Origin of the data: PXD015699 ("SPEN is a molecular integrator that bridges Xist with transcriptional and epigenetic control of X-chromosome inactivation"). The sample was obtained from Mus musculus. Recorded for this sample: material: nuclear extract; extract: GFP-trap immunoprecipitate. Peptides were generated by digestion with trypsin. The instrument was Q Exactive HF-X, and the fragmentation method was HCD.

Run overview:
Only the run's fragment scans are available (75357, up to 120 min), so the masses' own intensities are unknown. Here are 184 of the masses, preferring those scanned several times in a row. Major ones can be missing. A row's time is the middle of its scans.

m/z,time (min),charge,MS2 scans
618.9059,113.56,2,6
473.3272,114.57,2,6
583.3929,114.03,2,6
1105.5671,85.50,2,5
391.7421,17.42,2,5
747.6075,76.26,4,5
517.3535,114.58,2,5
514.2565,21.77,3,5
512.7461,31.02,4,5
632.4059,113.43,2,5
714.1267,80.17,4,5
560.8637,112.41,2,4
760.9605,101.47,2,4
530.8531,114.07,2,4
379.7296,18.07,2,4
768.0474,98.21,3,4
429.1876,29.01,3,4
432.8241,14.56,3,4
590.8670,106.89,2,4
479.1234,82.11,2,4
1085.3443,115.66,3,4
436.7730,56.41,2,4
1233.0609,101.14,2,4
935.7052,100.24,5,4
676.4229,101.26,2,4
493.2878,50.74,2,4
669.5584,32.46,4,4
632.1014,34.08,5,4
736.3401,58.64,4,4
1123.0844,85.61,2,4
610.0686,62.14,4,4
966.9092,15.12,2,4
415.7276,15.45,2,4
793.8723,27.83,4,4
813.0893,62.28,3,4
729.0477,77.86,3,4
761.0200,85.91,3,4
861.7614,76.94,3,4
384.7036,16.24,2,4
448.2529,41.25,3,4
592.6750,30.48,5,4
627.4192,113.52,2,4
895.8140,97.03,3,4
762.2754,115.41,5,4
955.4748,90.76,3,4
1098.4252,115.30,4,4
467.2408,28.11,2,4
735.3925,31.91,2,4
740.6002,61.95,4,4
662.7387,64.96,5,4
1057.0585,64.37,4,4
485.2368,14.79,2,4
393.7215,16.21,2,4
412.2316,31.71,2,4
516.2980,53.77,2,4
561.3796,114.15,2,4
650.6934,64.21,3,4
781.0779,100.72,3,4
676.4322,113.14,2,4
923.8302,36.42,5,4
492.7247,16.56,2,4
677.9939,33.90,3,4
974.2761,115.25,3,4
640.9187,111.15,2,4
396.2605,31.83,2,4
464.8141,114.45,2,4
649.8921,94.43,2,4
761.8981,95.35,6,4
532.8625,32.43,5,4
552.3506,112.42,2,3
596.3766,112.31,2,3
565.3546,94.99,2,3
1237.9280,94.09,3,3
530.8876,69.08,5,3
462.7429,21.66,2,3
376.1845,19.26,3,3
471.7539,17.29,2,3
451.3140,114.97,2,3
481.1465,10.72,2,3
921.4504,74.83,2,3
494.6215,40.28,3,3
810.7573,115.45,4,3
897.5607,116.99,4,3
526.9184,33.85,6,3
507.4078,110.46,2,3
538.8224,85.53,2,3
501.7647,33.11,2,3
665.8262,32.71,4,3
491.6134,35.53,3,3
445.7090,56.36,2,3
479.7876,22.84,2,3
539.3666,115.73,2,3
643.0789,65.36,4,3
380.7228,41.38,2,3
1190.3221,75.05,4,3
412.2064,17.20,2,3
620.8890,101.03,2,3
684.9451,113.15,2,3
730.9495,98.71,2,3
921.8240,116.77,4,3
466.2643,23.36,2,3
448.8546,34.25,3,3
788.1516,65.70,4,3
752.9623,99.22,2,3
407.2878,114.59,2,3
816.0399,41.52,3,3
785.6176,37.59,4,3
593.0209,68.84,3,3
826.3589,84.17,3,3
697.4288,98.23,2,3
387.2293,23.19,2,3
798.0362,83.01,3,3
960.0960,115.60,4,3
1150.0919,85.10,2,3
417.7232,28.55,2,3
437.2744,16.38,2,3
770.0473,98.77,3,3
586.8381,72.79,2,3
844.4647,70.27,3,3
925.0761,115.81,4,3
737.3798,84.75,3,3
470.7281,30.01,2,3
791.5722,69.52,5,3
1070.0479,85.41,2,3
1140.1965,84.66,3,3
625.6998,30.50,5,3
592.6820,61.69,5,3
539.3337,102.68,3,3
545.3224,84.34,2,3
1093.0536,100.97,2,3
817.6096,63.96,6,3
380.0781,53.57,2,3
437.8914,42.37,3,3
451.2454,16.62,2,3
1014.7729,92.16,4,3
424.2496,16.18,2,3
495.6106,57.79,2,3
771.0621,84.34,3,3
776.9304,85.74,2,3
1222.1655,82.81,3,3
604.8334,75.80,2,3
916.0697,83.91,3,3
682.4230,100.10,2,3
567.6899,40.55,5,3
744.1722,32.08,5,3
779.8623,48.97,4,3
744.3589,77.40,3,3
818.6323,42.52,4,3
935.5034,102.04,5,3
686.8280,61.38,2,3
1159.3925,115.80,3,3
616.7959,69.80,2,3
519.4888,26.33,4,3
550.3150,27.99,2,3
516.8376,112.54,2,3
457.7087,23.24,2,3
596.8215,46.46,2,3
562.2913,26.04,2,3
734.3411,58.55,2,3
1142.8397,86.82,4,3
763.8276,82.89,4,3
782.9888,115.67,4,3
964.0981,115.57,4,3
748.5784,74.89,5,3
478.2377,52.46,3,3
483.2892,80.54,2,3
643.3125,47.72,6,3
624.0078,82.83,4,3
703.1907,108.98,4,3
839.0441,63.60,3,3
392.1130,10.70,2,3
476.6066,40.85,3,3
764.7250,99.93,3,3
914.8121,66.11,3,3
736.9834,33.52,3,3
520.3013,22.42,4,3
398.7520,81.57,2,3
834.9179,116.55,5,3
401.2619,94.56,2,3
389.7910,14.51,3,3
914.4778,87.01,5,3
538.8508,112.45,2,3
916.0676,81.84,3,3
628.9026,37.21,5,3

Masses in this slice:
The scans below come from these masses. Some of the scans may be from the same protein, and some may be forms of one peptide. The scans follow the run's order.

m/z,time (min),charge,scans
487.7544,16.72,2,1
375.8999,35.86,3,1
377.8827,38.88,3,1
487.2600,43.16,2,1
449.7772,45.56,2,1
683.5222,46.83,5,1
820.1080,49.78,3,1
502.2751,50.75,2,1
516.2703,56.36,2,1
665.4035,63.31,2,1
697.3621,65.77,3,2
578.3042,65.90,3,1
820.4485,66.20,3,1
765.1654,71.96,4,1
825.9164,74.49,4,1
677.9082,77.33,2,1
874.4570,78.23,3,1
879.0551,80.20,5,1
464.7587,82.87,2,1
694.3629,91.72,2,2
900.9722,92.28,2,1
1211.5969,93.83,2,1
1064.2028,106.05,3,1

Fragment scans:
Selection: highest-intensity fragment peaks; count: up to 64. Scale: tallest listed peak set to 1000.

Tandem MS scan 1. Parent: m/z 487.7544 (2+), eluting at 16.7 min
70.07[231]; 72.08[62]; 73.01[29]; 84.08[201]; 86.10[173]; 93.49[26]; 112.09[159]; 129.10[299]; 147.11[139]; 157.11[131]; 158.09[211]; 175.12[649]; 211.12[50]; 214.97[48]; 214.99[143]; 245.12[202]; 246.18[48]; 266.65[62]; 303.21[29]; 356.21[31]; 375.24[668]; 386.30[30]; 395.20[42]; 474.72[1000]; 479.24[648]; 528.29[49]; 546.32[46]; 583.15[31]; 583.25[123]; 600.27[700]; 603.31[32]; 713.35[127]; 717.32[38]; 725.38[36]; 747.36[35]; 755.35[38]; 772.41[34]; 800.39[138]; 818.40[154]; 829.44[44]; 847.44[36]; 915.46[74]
Fragment annotation: imm. L/I (86.10) | imm. R-NH3 (112.09) | y1-H2O (157.11) | y1-NH3 (158.09) | y1 (175.12) | b2-NH3 (211.12) | y2-NH3 (245.12) | b3 (356.21) | y3 (375.24) | p-NH3++ (479.24) | b5-NH3 (583.25) | b5 (600.27) | b6 (713.35) | y6 (747.36) | b7 (800.39) | y7 (818.40)
Sequence: RAQEDISR
Confidence in the match: 99%
Other contenders: -

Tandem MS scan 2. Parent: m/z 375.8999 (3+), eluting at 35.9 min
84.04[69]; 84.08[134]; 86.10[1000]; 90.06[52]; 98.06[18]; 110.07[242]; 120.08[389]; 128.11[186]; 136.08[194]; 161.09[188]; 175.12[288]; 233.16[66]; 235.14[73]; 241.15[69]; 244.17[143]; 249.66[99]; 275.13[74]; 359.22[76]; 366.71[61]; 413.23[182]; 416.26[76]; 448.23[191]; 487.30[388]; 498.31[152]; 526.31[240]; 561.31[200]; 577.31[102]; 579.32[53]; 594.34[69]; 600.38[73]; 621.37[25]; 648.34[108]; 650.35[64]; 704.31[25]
Fragment annotation: imm. Q-NH3 (84.04) | imm. L/I (86.10) | y1 (175.12) | b4 (413.23) | y3 (416.26) | y4 (487.30) | a5 (498.31) | b5 (526.31) | y5 (600.38)
Sequence: ARGQLLAQLR
Confidence in the match: 99%
Other contenders: -

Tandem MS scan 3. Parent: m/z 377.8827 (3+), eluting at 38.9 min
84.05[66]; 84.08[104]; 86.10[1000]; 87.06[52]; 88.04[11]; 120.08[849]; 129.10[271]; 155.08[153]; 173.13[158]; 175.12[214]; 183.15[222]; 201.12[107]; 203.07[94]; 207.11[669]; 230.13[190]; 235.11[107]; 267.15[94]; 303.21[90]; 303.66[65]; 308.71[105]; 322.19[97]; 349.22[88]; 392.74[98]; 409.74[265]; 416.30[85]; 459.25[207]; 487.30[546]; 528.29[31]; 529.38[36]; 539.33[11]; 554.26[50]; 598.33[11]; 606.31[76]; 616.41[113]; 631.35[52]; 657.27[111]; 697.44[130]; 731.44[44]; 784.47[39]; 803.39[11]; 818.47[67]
Fragment annotation: imm. E-H2O (84.05) | imm. K-NH3 (84.08) | imm. L/I (86.10) | imm. D (88.04) | y1-H2O (129.10) | y2 (303.21) | y5++ (308.71) | y7++ (409.74) | y3 (416.30) | y4 (529.38) | y5 (616.41) | y6 (731.44) | y7 (818.47)
Sequence: EAISDSLLRK
Confidence in the match: 99%
Other contenders: -

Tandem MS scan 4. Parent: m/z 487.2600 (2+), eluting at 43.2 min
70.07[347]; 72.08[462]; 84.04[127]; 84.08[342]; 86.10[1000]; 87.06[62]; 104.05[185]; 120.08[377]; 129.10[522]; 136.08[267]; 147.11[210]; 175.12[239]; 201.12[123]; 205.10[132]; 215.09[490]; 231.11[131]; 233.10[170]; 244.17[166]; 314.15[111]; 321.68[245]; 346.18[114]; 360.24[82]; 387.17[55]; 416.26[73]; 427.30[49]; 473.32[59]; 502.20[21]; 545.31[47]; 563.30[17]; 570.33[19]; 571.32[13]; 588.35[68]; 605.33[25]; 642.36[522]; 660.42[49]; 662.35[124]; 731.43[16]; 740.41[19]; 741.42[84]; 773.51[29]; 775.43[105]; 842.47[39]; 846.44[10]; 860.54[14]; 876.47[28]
Fragment annotation: imm. P (70.07) | imm. V (72.08) | imm. E-H2O (84.04) | imm. L/I (86.10) | imm. M (104.05) | y1 (175.12) | int(TV) (201.12) | a2 (205.10) | b2-H2O (215.09) | b2 (233.10) | b3-H2O (314.15) | y5++ (321.68) | y3 (416.26) | y4 (545.31) | y5 (642.36) | y6 (741.42) | y7 (842.47)
Sequence: MTVPEIQR
Confidence in the match: 99%
Other contenders: -

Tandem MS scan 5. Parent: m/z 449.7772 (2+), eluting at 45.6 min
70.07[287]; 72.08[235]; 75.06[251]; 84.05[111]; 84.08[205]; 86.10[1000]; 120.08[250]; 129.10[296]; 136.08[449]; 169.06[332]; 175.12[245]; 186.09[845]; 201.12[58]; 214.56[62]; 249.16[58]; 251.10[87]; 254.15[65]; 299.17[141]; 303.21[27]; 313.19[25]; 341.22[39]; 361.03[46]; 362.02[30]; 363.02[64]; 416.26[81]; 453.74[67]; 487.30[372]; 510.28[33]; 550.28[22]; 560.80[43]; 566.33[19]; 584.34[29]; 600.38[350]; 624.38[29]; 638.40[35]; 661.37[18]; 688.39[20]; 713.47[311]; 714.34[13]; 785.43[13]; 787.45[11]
Against scan 2, the neutral mass is about 227.14 Da lighter. The peaks in common include that scan's y1, y3, y4 and y5. Moved by the same mass: that scan's b4 to 186.09 (b2 here), b5 to 299.17 (b3 here).
Fragment annotation: imm. Q-NH3 (84.05) | imm. L/I (86.10) | b2-NH3 (169.06) | y1 (175.12) | b2 (186.09) | b3 (299.17) | int(LAQ) (313.19) | y3 (416.26) | y4 (487.30) | y5 (600.38) | y6 (713.47)
Sequence: GQLLAQLR
Confidence in the match: 99%
Other contenders: -

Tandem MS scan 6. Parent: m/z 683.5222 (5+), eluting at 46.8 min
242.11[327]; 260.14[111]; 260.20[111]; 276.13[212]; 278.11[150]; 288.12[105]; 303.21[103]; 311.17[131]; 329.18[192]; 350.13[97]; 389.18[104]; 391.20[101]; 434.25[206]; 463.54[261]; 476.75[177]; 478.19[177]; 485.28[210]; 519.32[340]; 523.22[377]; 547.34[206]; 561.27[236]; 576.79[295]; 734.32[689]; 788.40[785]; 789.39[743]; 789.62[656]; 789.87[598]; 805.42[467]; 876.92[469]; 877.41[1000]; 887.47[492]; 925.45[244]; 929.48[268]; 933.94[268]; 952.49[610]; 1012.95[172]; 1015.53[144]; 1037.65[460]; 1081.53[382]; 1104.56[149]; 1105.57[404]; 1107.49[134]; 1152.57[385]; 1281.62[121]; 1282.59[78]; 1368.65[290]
Fragment annotation: b3-H2O (242.11) | int(MK) (260.14) | int(YN) (278.11) | int(SEA) (288.12) | y2 (303.21) | y3 (434.25) | y7++ (476.75) | y4 (547.34) | y9++ (576.79) | b14++ (734.32) | y6-NH3 (788.40) | y6 (805.42) | y15++ (876.92) | y16++ (925.45) | y7 (952.49) | y8 (1081.53) | y9 (1152.57) | y10 (1281.62) | y11 (1368.65)
Sequence: ASTPYNHHGSRDSGPPPSTVSEAEFEEIMKR
Confidence in the match: 90%
Other contenders: -

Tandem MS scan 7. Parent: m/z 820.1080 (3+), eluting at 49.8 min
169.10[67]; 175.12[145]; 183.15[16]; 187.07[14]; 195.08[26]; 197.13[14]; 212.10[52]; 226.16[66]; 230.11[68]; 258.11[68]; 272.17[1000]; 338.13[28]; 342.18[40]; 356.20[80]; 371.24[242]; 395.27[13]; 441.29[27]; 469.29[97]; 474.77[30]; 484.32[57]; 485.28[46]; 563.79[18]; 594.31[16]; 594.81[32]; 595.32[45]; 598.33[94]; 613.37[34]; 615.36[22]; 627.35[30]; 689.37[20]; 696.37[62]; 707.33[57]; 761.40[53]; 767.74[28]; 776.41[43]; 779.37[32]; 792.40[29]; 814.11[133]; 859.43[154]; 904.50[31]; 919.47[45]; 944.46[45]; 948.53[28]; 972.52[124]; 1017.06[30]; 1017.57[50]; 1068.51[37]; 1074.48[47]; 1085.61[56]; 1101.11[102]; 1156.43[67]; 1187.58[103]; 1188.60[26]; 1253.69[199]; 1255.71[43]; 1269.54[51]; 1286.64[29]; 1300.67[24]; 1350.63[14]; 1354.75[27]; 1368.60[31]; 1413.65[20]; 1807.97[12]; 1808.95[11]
Fragment annotation: y1 (175.12) | a2 (230.11) | b2 (258.11) | b3-NH3 (338.13) | int(PAIL) (395.27) | b11-H2O++ (594.31) | b11-NH3++ (594.81) | y5 (595.32) | y11++ (627.35) | y6 (696.37) | p-H2O+++ (814.11) | y7 (859.43) | y16++ (904.50) | y8 (972.52) | y18++ (1017.06) | y18++ 13C (1017.57) | y9 (1085.61) | y20++ (1101.11) | b11-NH3 (1188.60) | y11 (1253.69) | y12 (1354.75) | y16 (1807.97)
Sequence: QEPAPKPNNKTPAILYTYSGLR
Confidence in the match: 99%
Other contenders: -

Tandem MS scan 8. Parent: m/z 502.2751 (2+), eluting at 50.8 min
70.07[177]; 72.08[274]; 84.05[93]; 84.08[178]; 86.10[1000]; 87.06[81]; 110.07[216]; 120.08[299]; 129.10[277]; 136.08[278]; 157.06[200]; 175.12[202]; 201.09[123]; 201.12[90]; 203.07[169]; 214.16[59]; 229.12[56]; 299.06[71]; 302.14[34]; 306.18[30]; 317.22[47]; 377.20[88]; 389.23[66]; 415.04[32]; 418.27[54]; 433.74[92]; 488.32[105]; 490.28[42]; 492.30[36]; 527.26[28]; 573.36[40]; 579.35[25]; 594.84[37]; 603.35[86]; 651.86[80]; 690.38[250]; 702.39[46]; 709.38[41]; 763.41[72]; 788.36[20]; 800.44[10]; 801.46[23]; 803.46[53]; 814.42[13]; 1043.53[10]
Relative to scan 3, the neutral mass is about 128.09 Da lighter. Shifted by that mass: scan 3's y2 to 175.12 (y1 here), y5 to 488.32 (y4 here), y6 to 603.35 (y5 here), y7 to 690.38 (y6 here).
Fragment annotation: imm. E-H2O (84.05) | imm. L/I (86.10) | y1 (175.12) | b2 (201.09) | y4 (488.32) | y5 (603.35) | y6 (690.38) | y7 (803.46)
Sequence: EAISDSLLR
Confidence in the match: 99%
Other contenders: -

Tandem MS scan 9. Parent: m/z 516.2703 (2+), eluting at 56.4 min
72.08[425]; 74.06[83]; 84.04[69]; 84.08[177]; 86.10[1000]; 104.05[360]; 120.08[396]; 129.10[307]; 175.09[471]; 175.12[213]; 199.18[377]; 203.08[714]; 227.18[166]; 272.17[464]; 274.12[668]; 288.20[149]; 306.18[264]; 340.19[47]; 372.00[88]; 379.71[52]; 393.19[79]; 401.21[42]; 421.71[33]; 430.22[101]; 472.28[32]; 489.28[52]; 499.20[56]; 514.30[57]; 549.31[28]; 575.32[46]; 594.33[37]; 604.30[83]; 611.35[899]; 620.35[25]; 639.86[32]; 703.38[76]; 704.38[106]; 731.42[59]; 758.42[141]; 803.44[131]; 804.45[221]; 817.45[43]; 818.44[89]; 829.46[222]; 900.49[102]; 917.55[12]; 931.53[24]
Fragment annotation: imm. E-H2O (84.04) | imm. L/I (86.10) | imm. M (104.05) | imm. F (120.08) | a2 (175.09) | y1 (175.12) | b2 (203.08) | y2 (272.17) | b3 (274.12) | y5++ (306.18) | int(PLE) (340.19) | y6++ (379.71) | y3 (401.21) | y4 (514.30) | y5-NH3 (594.33) | y5 (611.35) | y6 (758.42) | y7 (829.46) | y8 (900.49)
Sequence: MAAFPLEPR
Confidence in the match: 99%
Other contenders: -

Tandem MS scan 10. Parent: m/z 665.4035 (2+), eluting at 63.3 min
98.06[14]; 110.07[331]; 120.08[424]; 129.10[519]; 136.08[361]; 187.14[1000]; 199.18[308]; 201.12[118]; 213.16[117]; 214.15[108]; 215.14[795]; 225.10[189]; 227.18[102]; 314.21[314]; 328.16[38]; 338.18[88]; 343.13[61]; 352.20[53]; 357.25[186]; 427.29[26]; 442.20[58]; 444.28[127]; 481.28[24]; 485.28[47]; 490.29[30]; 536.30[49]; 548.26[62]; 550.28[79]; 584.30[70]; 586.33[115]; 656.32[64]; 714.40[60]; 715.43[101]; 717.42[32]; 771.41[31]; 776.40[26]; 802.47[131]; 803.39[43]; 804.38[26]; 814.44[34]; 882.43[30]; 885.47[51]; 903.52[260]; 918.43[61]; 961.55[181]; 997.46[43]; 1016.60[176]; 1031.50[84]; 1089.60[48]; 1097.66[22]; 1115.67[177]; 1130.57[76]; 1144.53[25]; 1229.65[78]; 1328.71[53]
Fragment annotation: y1-H2O (129.10) | a2 (187.14) | int(LS) (201.12) | int(IV) (213.16) | b2 (215.14) | b3 (314.21) | y3 (357.25) | b4 (427.29) | y4 (444.28) | y8 (802.47) | y9 (903.52) | y10 (1016.60) | y11-H2O (1097.66) | y11 (1115.67)
Sequence: TIVLTSGTLSPLK
Confidence in the match: 99%
Other contenders: -

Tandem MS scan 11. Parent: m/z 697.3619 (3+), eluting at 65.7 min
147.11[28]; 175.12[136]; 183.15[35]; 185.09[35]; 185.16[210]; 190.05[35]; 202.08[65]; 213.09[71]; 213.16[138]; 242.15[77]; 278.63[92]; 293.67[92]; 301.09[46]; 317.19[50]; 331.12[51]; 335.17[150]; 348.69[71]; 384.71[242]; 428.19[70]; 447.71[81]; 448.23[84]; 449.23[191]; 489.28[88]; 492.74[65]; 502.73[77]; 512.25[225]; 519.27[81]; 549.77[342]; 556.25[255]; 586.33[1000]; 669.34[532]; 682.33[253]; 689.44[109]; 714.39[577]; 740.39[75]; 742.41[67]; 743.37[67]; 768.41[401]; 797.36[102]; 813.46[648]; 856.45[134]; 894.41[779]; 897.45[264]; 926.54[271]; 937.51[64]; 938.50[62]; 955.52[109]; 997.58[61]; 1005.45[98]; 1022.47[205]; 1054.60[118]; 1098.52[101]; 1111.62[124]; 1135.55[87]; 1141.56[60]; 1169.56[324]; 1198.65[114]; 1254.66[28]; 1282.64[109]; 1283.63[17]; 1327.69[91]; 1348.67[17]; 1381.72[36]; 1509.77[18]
Fragment annotation: y1 (175.12) | a2 (185.16) | b2 (213.16) | y3 (317.19) | y8++ (447.71) | y4 (448.23) | y9-H2O++ (502.73) | y5 (519.27) | y6 (682.33) | b8 (742.41) | y7 (797.36) | b9 (856.45) | y8 (894.41) | b10-H2O (937.51) | b10-NH3 (938.50) | b10 (955.52) | y9-NH3 (1005.45) | y9 (1022.47) | y10 (1135.55) | y12 (1348.67)
Sequence: VLTGTGNVNVIQPDYAMAAR
Confidence in the match: 99%
Other contenders: -

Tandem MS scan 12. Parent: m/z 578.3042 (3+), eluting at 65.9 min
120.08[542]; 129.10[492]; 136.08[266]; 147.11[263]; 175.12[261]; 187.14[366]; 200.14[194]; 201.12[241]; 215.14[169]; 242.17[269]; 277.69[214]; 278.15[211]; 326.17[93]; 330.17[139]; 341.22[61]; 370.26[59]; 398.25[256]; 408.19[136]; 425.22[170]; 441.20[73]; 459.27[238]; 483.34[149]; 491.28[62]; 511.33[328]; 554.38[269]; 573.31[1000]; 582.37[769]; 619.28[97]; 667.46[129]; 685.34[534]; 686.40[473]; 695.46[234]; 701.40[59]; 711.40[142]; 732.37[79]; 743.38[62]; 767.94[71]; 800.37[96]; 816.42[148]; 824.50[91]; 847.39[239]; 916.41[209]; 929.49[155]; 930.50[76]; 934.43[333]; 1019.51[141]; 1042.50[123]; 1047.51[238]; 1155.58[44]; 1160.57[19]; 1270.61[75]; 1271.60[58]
Fragment annotation: imm. F (120.08) | y1 (175.12) | int(LIN) (341.22) | y4 (459.27) | y5 (573.31) | b5 (619.28) | y6 (686.40) | b6 (732.37) | b7 (847.39) | b8-H2O (916.41) | b8 (934.43) | a9 (1019.51) | b9 (1047.51)
Sequence: FARDELDSLINGNIR
Confidence in the match: 99%
Other contenders: -

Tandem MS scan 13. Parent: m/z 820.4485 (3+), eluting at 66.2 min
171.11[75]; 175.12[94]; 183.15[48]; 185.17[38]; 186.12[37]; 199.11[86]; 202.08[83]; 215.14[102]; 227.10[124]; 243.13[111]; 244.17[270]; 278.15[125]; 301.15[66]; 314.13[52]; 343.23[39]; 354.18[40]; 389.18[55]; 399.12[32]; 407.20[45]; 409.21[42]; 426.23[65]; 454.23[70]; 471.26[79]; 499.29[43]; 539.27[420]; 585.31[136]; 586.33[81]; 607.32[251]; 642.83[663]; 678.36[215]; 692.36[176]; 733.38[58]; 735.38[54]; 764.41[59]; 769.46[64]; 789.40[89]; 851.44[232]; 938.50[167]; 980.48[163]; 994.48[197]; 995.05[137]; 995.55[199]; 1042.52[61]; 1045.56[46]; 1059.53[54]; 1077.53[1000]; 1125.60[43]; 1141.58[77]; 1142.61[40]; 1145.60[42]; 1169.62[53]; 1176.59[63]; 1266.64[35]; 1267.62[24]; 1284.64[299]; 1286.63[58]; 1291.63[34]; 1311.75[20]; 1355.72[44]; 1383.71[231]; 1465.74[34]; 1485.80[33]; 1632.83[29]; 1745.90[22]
Fragment annotation: b2 (171.11) | y2 (244.17) | y3 (343.23) | b4-H2O (354.18) | b5-NH3 (454.23) | b5 (471.26) | y17++ (995.05) | y17++ 13C (995.55) | y11 (1311.75)
Sequence: GLSNVLFTNCVKDENIKQIVPK
Confidence in the match: 90%
Other contenders: -
Probable second peptide in the scan: LELRKEVEGDDVPESIMLEMK/3 at m/z 820.75, with b2 (243.13) | y2 (278.15) | y3 (407.20) | y6 (764.41) | y7 (851.44) | y8 (980.48) | y9 (1077.53) | b10 (1169.62) | b11 (1284.64) | y11 (1291.63) | b12 (1383.71)

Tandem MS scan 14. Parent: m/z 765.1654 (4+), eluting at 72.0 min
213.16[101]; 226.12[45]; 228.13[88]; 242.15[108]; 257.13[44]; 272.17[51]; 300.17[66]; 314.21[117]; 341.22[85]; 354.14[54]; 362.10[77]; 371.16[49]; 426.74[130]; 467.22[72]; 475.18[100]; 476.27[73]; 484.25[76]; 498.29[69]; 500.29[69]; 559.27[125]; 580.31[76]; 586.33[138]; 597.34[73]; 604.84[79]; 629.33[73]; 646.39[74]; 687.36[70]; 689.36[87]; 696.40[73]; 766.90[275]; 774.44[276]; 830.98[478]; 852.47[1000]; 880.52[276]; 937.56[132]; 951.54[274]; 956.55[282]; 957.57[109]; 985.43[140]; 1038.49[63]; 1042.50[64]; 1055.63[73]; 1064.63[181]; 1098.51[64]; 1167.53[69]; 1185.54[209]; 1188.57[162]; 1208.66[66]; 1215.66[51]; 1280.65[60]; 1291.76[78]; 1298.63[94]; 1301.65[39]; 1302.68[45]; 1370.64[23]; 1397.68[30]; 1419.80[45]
Fragment annotation: int(VI) (213.16) | int(NL) (228.13) | int(IQ) (242.15) | int(QQ) (257.13) | int(IW-CO) (272.17) | int(IW) (300.17) | b3 (314.21) | int(VIQ) (341.22) | int(ESH) (354.14) | int(EGPS) (371.16) | y7++ (426.74) | y8++ (476.27) | y4 (498.29) | b4 (500.29) | b5 (629.33) | y11++ (646.39) | y13++ (774.44) | y14++ (830.98) | y7 (852.47) | y15++ (880.52) | y8 (951.54) | b10-H2O (1038.49) | y9 (1064.63) | b11-H2O (1167.53) | b11 (1185.54) | y11 (1291.76) | b12 (1298.63) | b13 (1397.68) | y12 (1419.80)
Sequence: TVIWEEGPSGELVIQQNLLVPKESHVR
Confidence in the match: 99%
Other contenders: -

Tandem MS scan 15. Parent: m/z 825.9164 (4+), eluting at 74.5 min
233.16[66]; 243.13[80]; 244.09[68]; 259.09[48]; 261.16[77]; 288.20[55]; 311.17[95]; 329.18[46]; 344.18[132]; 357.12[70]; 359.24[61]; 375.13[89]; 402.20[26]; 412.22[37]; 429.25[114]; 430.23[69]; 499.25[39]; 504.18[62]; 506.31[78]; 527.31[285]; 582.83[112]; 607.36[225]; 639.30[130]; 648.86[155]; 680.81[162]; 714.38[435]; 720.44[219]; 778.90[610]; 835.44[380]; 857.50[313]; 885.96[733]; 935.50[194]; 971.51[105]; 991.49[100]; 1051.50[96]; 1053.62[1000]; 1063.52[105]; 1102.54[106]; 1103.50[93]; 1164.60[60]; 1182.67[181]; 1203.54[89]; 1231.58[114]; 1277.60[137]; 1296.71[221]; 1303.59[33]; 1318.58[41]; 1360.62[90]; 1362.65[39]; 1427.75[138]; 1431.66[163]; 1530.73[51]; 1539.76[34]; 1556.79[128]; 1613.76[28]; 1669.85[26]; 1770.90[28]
Fragment annotation: int(IE) (243.13) | int(NE) (244.09) | int(EE) (259.09) | y2 (288.20) | b3-H2O (311.17) | b3 (329.18) | int(TIE) (344.18) | int(EMN-H2O) (357.12) | y3 (359.24) | int(EMN) (375.13) | int(TSNV) (402.20) | b4-H2O (412.22) | y7++ (429.25) | b4 (430.23) | b5-H2O (499.25) | int(EMNE) (504.18) | y4 (506.31) | y9++ (527.31) | y10-H2O++ (582.83) | y5 (607.36) | y11++ (648.86) | b12++ (680.81) | y12++ (714.38) | y6 (720.44) | y13++ (778.90) | y14++ (835.44) | y7 (857.50) | y15++ (885.96) | y16++ (935.50) | y26+++ (991.49) | y9 (1053.62) | b10 (1102.54) | y10 (1182.67) | b11 (1231.58) | y11 (1296.71) | b12 (1360.62) | y12 (1427.75) | b13 (1431.66) | b14 (1530.73) | y13-NH3 (1539.76) | y13 (1556.79) | b15-H2O (1613.76)
Sequence: LSQTSNVDKEEEAVTIEMNEPVHLTFALR
Confidence in the match: 99%
Other contenders: -

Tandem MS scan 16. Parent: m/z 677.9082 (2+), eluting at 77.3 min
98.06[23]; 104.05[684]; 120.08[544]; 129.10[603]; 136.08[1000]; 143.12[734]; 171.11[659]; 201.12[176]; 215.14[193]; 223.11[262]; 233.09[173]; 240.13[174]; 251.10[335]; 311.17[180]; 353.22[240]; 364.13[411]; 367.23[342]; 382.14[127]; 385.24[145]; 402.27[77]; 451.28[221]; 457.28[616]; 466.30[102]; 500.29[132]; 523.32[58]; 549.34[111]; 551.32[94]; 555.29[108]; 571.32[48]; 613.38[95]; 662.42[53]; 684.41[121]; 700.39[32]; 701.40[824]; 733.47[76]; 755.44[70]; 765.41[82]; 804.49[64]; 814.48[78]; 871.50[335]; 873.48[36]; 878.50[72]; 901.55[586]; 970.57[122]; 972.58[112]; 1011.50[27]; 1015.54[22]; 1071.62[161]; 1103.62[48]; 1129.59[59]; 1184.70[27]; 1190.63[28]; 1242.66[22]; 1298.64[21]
Fragment annotation: imm. F (120.08) | y1-H2O (129.10) | a2 (143.12) | b2 (171.11) | int(TV) (201.12) | int(IT) (215.14) | int(PNV) (311.17) | b4-H2O (367.23) | b4 (385.24) | y4 (457.28) | b5-H2O (466.30) | b6-H2O (523.32) | y6 (701.40) | y7 (814.48) | y8 (871.50) | y9 (970.57) | y10 (1071.62) | y11 (1184.70)
Sequence: AVITVGIPFPNVK
Confidence in the match: 99%
Other contenders: -

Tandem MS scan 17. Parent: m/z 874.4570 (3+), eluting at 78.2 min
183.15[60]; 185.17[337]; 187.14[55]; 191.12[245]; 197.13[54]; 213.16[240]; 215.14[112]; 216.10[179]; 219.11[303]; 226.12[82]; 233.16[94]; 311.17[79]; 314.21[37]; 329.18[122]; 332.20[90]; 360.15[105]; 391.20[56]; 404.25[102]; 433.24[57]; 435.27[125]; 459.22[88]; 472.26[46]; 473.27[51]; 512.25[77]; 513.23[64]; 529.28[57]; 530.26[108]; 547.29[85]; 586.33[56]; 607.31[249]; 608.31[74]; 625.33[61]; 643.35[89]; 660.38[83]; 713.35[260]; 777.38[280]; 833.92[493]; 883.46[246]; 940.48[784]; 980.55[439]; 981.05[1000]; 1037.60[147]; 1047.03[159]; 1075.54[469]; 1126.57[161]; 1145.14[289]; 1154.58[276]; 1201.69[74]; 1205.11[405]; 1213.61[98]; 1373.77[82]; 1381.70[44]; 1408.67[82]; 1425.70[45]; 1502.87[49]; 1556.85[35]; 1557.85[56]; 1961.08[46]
Against scan 11, this peptide measures about 531.29 Da heavier. Recurring here: that scan's b2. Shifted by that mass, divided by the ion's charge: scan 11's y6 to 1213.61 (y10 here), y8 to 1425.70 (y12 here), y8++ to 713.35 (y12++ here).
Fragment annotation: a2 (185.17) | int(LT-CO) (187.14) | int(LT-H2O) (197.13) | b2 (213.16) | int(LT) (215.14) | int(GTG) (216.10) | int(QP) (226.12) | b3 (314.21) | y3 (435.27) | y10++ (607.31) | b7-H2O (625.33) | y12++ (713.35) | y13++ (777.38) | y14++ (833.92) | y15++ (883.46) | y16++ (940.48) | y18++ (1047.03) | y19++ (1075.54) | y21++ (1154.58) | y22++ (1205.11) | y10 (1213.61) | y12-NH3 (1408.67) | y12 (1425.70)
Sequence: VLTGTGNVNVIQPDYAMAARDFLR
Confidence in the match: 99%
Other contenders: -

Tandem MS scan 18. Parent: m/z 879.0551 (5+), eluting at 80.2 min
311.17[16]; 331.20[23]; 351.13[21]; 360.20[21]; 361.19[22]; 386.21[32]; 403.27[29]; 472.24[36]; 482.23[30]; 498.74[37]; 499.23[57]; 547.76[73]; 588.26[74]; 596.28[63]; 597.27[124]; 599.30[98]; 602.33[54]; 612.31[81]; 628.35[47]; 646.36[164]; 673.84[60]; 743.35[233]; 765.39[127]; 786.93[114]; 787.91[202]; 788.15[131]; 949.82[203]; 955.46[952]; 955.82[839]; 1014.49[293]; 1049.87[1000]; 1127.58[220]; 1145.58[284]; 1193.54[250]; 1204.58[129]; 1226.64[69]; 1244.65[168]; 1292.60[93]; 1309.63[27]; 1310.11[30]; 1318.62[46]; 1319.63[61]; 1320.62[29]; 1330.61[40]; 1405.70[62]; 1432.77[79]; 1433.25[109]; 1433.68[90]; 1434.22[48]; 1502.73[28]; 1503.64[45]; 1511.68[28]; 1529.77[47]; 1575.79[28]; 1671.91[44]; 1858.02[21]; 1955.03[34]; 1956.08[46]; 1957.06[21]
Fragment annotation: y3 (386.21) | y10-H2O++ (588.26) | y10++ (597.27) | int(PDSSLV) (599.30) | y5 (612.31) | b6 (646.36) | y6 (743.35) | b10-H2O (1014.49) | y28+++ (1049.87) | b11-H2O (1127.58) | b11 (1145.58) | y10 (1193.54) | b12-H2O (1226.64) | b12 (1244.65) | y11 (1292.60) | y12 (1405.70)
Sequence: ILGFSQPDSSLVPSVPAVSVHRDEQNLLLVHTPDMPENPR
Confidence in the match: 60%
Other contenders: anything else - 40%

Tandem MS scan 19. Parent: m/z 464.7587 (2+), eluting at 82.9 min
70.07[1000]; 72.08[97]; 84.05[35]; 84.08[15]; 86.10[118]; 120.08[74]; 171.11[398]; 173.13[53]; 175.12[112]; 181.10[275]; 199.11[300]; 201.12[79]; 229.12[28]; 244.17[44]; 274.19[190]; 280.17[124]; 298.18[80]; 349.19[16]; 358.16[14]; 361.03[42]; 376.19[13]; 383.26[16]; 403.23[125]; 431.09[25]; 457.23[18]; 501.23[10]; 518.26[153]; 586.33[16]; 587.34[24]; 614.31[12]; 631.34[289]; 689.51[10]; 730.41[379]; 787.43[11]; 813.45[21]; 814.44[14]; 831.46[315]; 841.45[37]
Fragment annotation: -
Sequence: no peptide assigned

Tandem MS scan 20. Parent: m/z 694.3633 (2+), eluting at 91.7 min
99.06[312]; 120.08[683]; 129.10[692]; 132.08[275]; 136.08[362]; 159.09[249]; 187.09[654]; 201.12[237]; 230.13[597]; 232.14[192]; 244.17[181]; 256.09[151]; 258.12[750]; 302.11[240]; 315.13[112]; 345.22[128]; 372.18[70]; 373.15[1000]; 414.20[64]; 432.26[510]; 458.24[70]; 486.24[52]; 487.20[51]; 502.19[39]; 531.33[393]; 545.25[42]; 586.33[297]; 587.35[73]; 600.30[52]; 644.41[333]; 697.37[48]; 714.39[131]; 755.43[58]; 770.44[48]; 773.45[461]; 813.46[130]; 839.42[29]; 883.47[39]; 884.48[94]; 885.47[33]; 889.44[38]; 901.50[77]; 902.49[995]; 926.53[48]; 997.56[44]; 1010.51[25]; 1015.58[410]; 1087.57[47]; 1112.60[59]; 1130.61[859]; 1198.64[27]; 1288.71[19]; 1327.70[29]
Fragment annotation: imm. W (159.09) | int(SL) (201.12) | a2 (230.13) | y2 (232.14) | b2 (258.12) | int(WD) (302.11) | y3 (345.22) | int(IEE) (372.18) | b3 (373.15) | y4 (432.26) | a4 (458.24) | b4 (486.24) | int(DIEE) (487.20) | y5 (531.33) | y6 (644.41) | y7 (773.45) | y8-H2O (884.48) | y8-NH3 (885.47) | y8 (902.49) | y9-H2O (997.56) | y9 (1015.58) | y10-H2O (1112.60) | y10 (1130.61)
Sequence: AWDIEELVSLGR
Confidence in the match: 99%
Other contenders: -

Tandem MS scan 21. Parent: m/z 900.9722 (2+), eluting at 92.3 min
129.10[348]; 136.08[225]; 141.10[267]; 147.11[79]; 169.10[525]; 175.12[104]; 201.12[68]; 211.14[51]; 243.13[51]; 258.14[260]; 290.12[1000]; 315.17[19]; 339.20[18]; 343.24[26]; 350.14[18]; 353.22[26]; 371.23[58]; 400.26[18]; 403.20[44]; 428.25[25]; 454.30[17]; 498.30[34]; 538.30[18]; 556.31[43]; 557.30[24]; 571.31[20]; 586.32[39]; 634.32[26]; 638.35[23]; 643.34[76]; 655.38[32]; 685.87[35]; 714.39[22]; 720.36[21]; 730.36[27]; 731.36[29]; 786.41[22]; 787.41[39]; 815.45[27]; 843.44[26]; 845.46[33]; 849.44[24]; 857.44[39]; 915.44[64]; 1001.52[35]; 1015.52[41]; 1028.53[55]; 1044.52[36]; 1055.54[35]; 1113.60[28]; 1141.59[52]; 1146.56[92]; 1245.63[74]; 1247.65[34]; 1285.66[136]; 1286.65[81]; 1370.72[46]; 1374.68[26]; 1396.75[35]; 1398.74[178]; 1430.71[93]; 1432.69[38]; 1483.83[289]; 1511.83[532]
Fragment annotation: int(PA-CO) (141.10) | int(PA) (169.10) | int(IP) (211.14) | b3 (258.14) | y3 (290.12) | b4-H2O (353.22) | b4 (371.23) | y4 (403.20) | b5 (428.25) | int(RDII) (498.30) | b6-H2O (538.30) | b6 (556.31) | b12-H2O++ (634.32) | b7-NH3 (638.35) | b12++ (643.34) | b7 (655.38) | b8 (786.41) | y7 (787.41) | y16++ (857.44) | y9 (1015.52) | y10 (1146.56) | y11 (1245.63) | b12 (1285.66) | b13 (1398.74) | y13 (1430.71) | a14 (1483.83) | b14 (1511.83)
Sequence: SGLLGQVMLDRDIIPAC
Confidence in the match: 99%
Other contenders: -

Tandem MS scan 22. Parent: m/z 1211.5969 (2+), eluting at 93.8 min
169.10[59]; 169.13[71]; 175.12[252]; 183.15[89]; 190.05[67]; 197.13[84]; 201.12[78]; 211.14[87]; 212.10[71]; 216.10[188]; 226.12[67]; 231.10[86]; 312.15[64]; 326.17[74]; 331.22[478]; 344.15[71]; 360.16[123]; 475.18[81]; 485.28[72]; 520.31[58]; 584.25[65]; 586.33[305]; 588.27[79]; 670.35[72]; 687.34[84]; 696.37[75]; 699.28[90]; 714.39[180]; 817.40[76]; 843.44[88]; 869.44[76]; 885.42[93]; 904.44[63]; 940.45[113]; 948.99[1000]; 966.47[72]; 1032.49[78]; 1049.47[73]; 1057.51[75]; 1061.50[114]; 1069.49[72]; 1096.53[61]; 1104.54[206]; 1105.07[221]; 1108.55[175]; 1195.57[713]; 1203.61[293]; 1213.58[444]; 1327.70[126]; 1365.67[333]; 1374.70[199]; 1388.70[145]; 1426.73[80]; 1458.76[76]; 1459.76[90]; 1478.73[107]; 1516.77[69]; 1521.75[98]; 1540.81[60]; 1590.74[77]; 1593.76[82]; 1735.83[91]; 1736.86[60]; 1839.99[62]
Fragment annotation: b3 (360.16) | b5 (588.27) | b6 (687.34) | y17-H2O++ (966.47) | b9 (1057.51) | b10-H2O (1096.53) | y10 (1195.57) | y12 (1365.67) | y13 (1478.73) | y15 (1735.83)
Sequence: LMDLDVEQLGIPEQEYSCVIK
Confidence in the match: 90%
Other contenders: -

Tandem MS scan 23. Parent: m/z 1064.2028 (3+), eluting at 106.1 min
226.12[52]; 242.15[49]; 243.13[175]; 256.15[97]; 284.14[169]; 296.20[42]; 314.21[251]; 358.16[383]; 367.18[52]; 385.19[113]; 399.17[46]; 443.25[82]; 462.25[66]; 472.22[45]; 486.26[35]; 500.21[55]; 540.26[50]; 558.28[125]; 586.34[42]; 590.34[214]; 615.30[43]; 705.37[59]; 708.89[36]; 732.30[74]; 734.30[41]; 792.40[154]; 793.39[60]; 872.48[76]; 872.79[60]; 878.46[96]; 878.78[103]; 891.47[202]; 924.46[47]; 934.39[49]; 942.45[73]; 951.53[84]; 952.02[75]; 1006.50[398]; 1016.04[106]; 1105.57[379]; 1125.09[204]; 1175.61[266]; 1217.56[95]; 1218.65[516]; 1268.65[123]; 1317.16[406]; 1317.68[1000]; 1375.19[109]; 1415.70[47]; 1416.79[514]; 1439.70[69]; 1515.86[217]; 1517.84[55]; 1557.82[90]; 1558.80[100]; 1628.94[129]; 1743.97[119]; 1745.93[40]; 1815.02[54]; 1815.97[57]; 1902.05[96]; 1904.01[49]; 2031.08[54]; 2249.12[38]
Fragment annotation: int(LE) (243.13) | int(PW-CO) (256.15) | int(PW) (284.14) | b3-H2O (296.20) | b3 (314.21) | int(LED) (358.16) | int(PWT-H2O) (367.18) | int(PWT) (385.19) | int(DPW) (399.17) | b4 (443.25) | y3 (462.25) | int(PWTS) (472.22) | int(DPWT) (500.21) | b5-H2O (540.26) | b5 (558.28) | y4 (590.34) | y5 (705.37) | y12++ (708.89) | int(PWTSME) (732.30) | y6 (792.40) | y15++ (872.48) | y7 (891.47) | b8-H2O (924.46) | b8 (942.45) | y17++ (951.53) | y8 (1006.50) | y18++ (1016.04) | y9 (1105.57) | y20++ (1125.09) | y21++ (1175.61) | y10 (1218.65) | y22++ (1268.65) | y23++ (1317.16) | y12 (1416.79) | y13 (1515.86) | y14 (1628.94) | y15 (1743.97) | y16 (1815.02) | y17 (1902.05) | y18 (2031.08) | y20 (2249.12)
Sequence: SLLEDPWTSMESADLVVVLVDVSDKWTR
Confidence in the match: 99%
Other contenders: -

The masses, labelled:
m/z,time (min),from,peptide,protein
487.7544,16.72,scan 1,RAQEDISR,Rnf40 (or a close relative)
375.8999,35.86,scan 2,ARGQLLAQLR,Dhx33
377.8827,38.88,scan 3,EAISDSLLRK,Dhx33
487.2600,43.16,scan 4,MTVPEIQR,Dhx33
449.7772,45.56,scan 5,GQLLAQLR,Dhx33
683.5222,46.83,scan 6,ASTPYNHHGSRDSGPPPSTVSEAEFEEIMKR,Cpsf7
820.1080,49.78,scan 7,QEPAPKPNNKTPAILYTYSGLR,Cpsf7
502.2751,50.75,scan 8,EAISDSLLR,Dhx33
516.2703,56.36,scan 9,MAAFPLEPR,Dhx33
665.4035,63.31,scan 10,TIVLTSGTLSPLK,Brip1
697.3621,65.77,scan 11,VLTGTGNVNVIQPDYAMAAR,Mtg1
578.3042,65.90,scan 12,FARDELDSLINGNIR,Brip1
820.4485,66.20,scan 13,GLSNVLFTNCVKDENIKQIVPK,Mtg1
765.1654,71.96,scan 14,TVIWEEGPSGELVIQQNLLVPKESHVR,Eral1
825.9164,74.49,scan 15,LSQTSNVDKEEEAVTIEMNEPVHLTFALR,Pcna
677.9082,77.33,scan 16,AVITVGIPFPNVK,Brip1
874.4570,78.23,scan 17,VLTGTGNVNVIQPDYAMAARDFLR,Mtg1
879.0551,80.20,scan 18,ILGFSQPDSSLVPSVPAVSVHRDEQNLLLVHTPDMPENPR (uncertain),"Eral1, if the peptide is right"
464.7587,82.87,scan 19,no label,-
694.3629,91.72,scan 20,AWDIEELVSLGR,Brip1
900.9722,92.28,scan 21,SGLLGQVMLDRDIIPAC,Mtg1
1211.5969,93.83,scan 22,LMDLDVEQLGIPEQEYSCVIK,Pcna
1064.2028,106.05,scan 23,SLLEDPWTSMESADLVVVLVDVSDKWTR,Eral1

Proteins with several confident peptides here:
- Scans 2, 3, 4, 5, 8 and 9: 6 peptides of ATP-dependent RNA helicase DHX33 (Dhx33, Q80VY9). These scans cover residues 70-79, 169-178, 420-427 and 488-496 of its 698 residues.
- Scans 6 and 7: 2 peptides of Cleavage and polyadenylation specificity factor subunit 7 (Cpsf7, Q8BTV2). These scans cover residues 57-78 and 313-343 of its 471 residues.
- Scans 10, 12, 16 and 20: 4 peptides of Fanconi anemia group J protein homolog (Brip1, Q5SXJ3). These scans cover residues 337-348, 420-434, 612-624 and 781-793 of its 1174 residues.
- Scans 11, 13, 17 and 21: 4 peptides of Mitochondrial ribosome-associated GTPase 1 (Mtg1, Q8R2R6). These scans cover residues 103-124, 283-306 and 310-326 of its 326 residues.
- Scans 14 and 23: 2 peptides of GTPase Era, mitochondrial (Eral1, Q9CZU4). These scans cover residues 185-212 and 372-398 of its 437 residues. Scan 18 may belong here too.
- Scans 15 and 22: 2 peptides of Proliferating cell nuclear antigen (Pcna, P17918). These scans cover residues 118-138 and 182-210 of its 261 residues.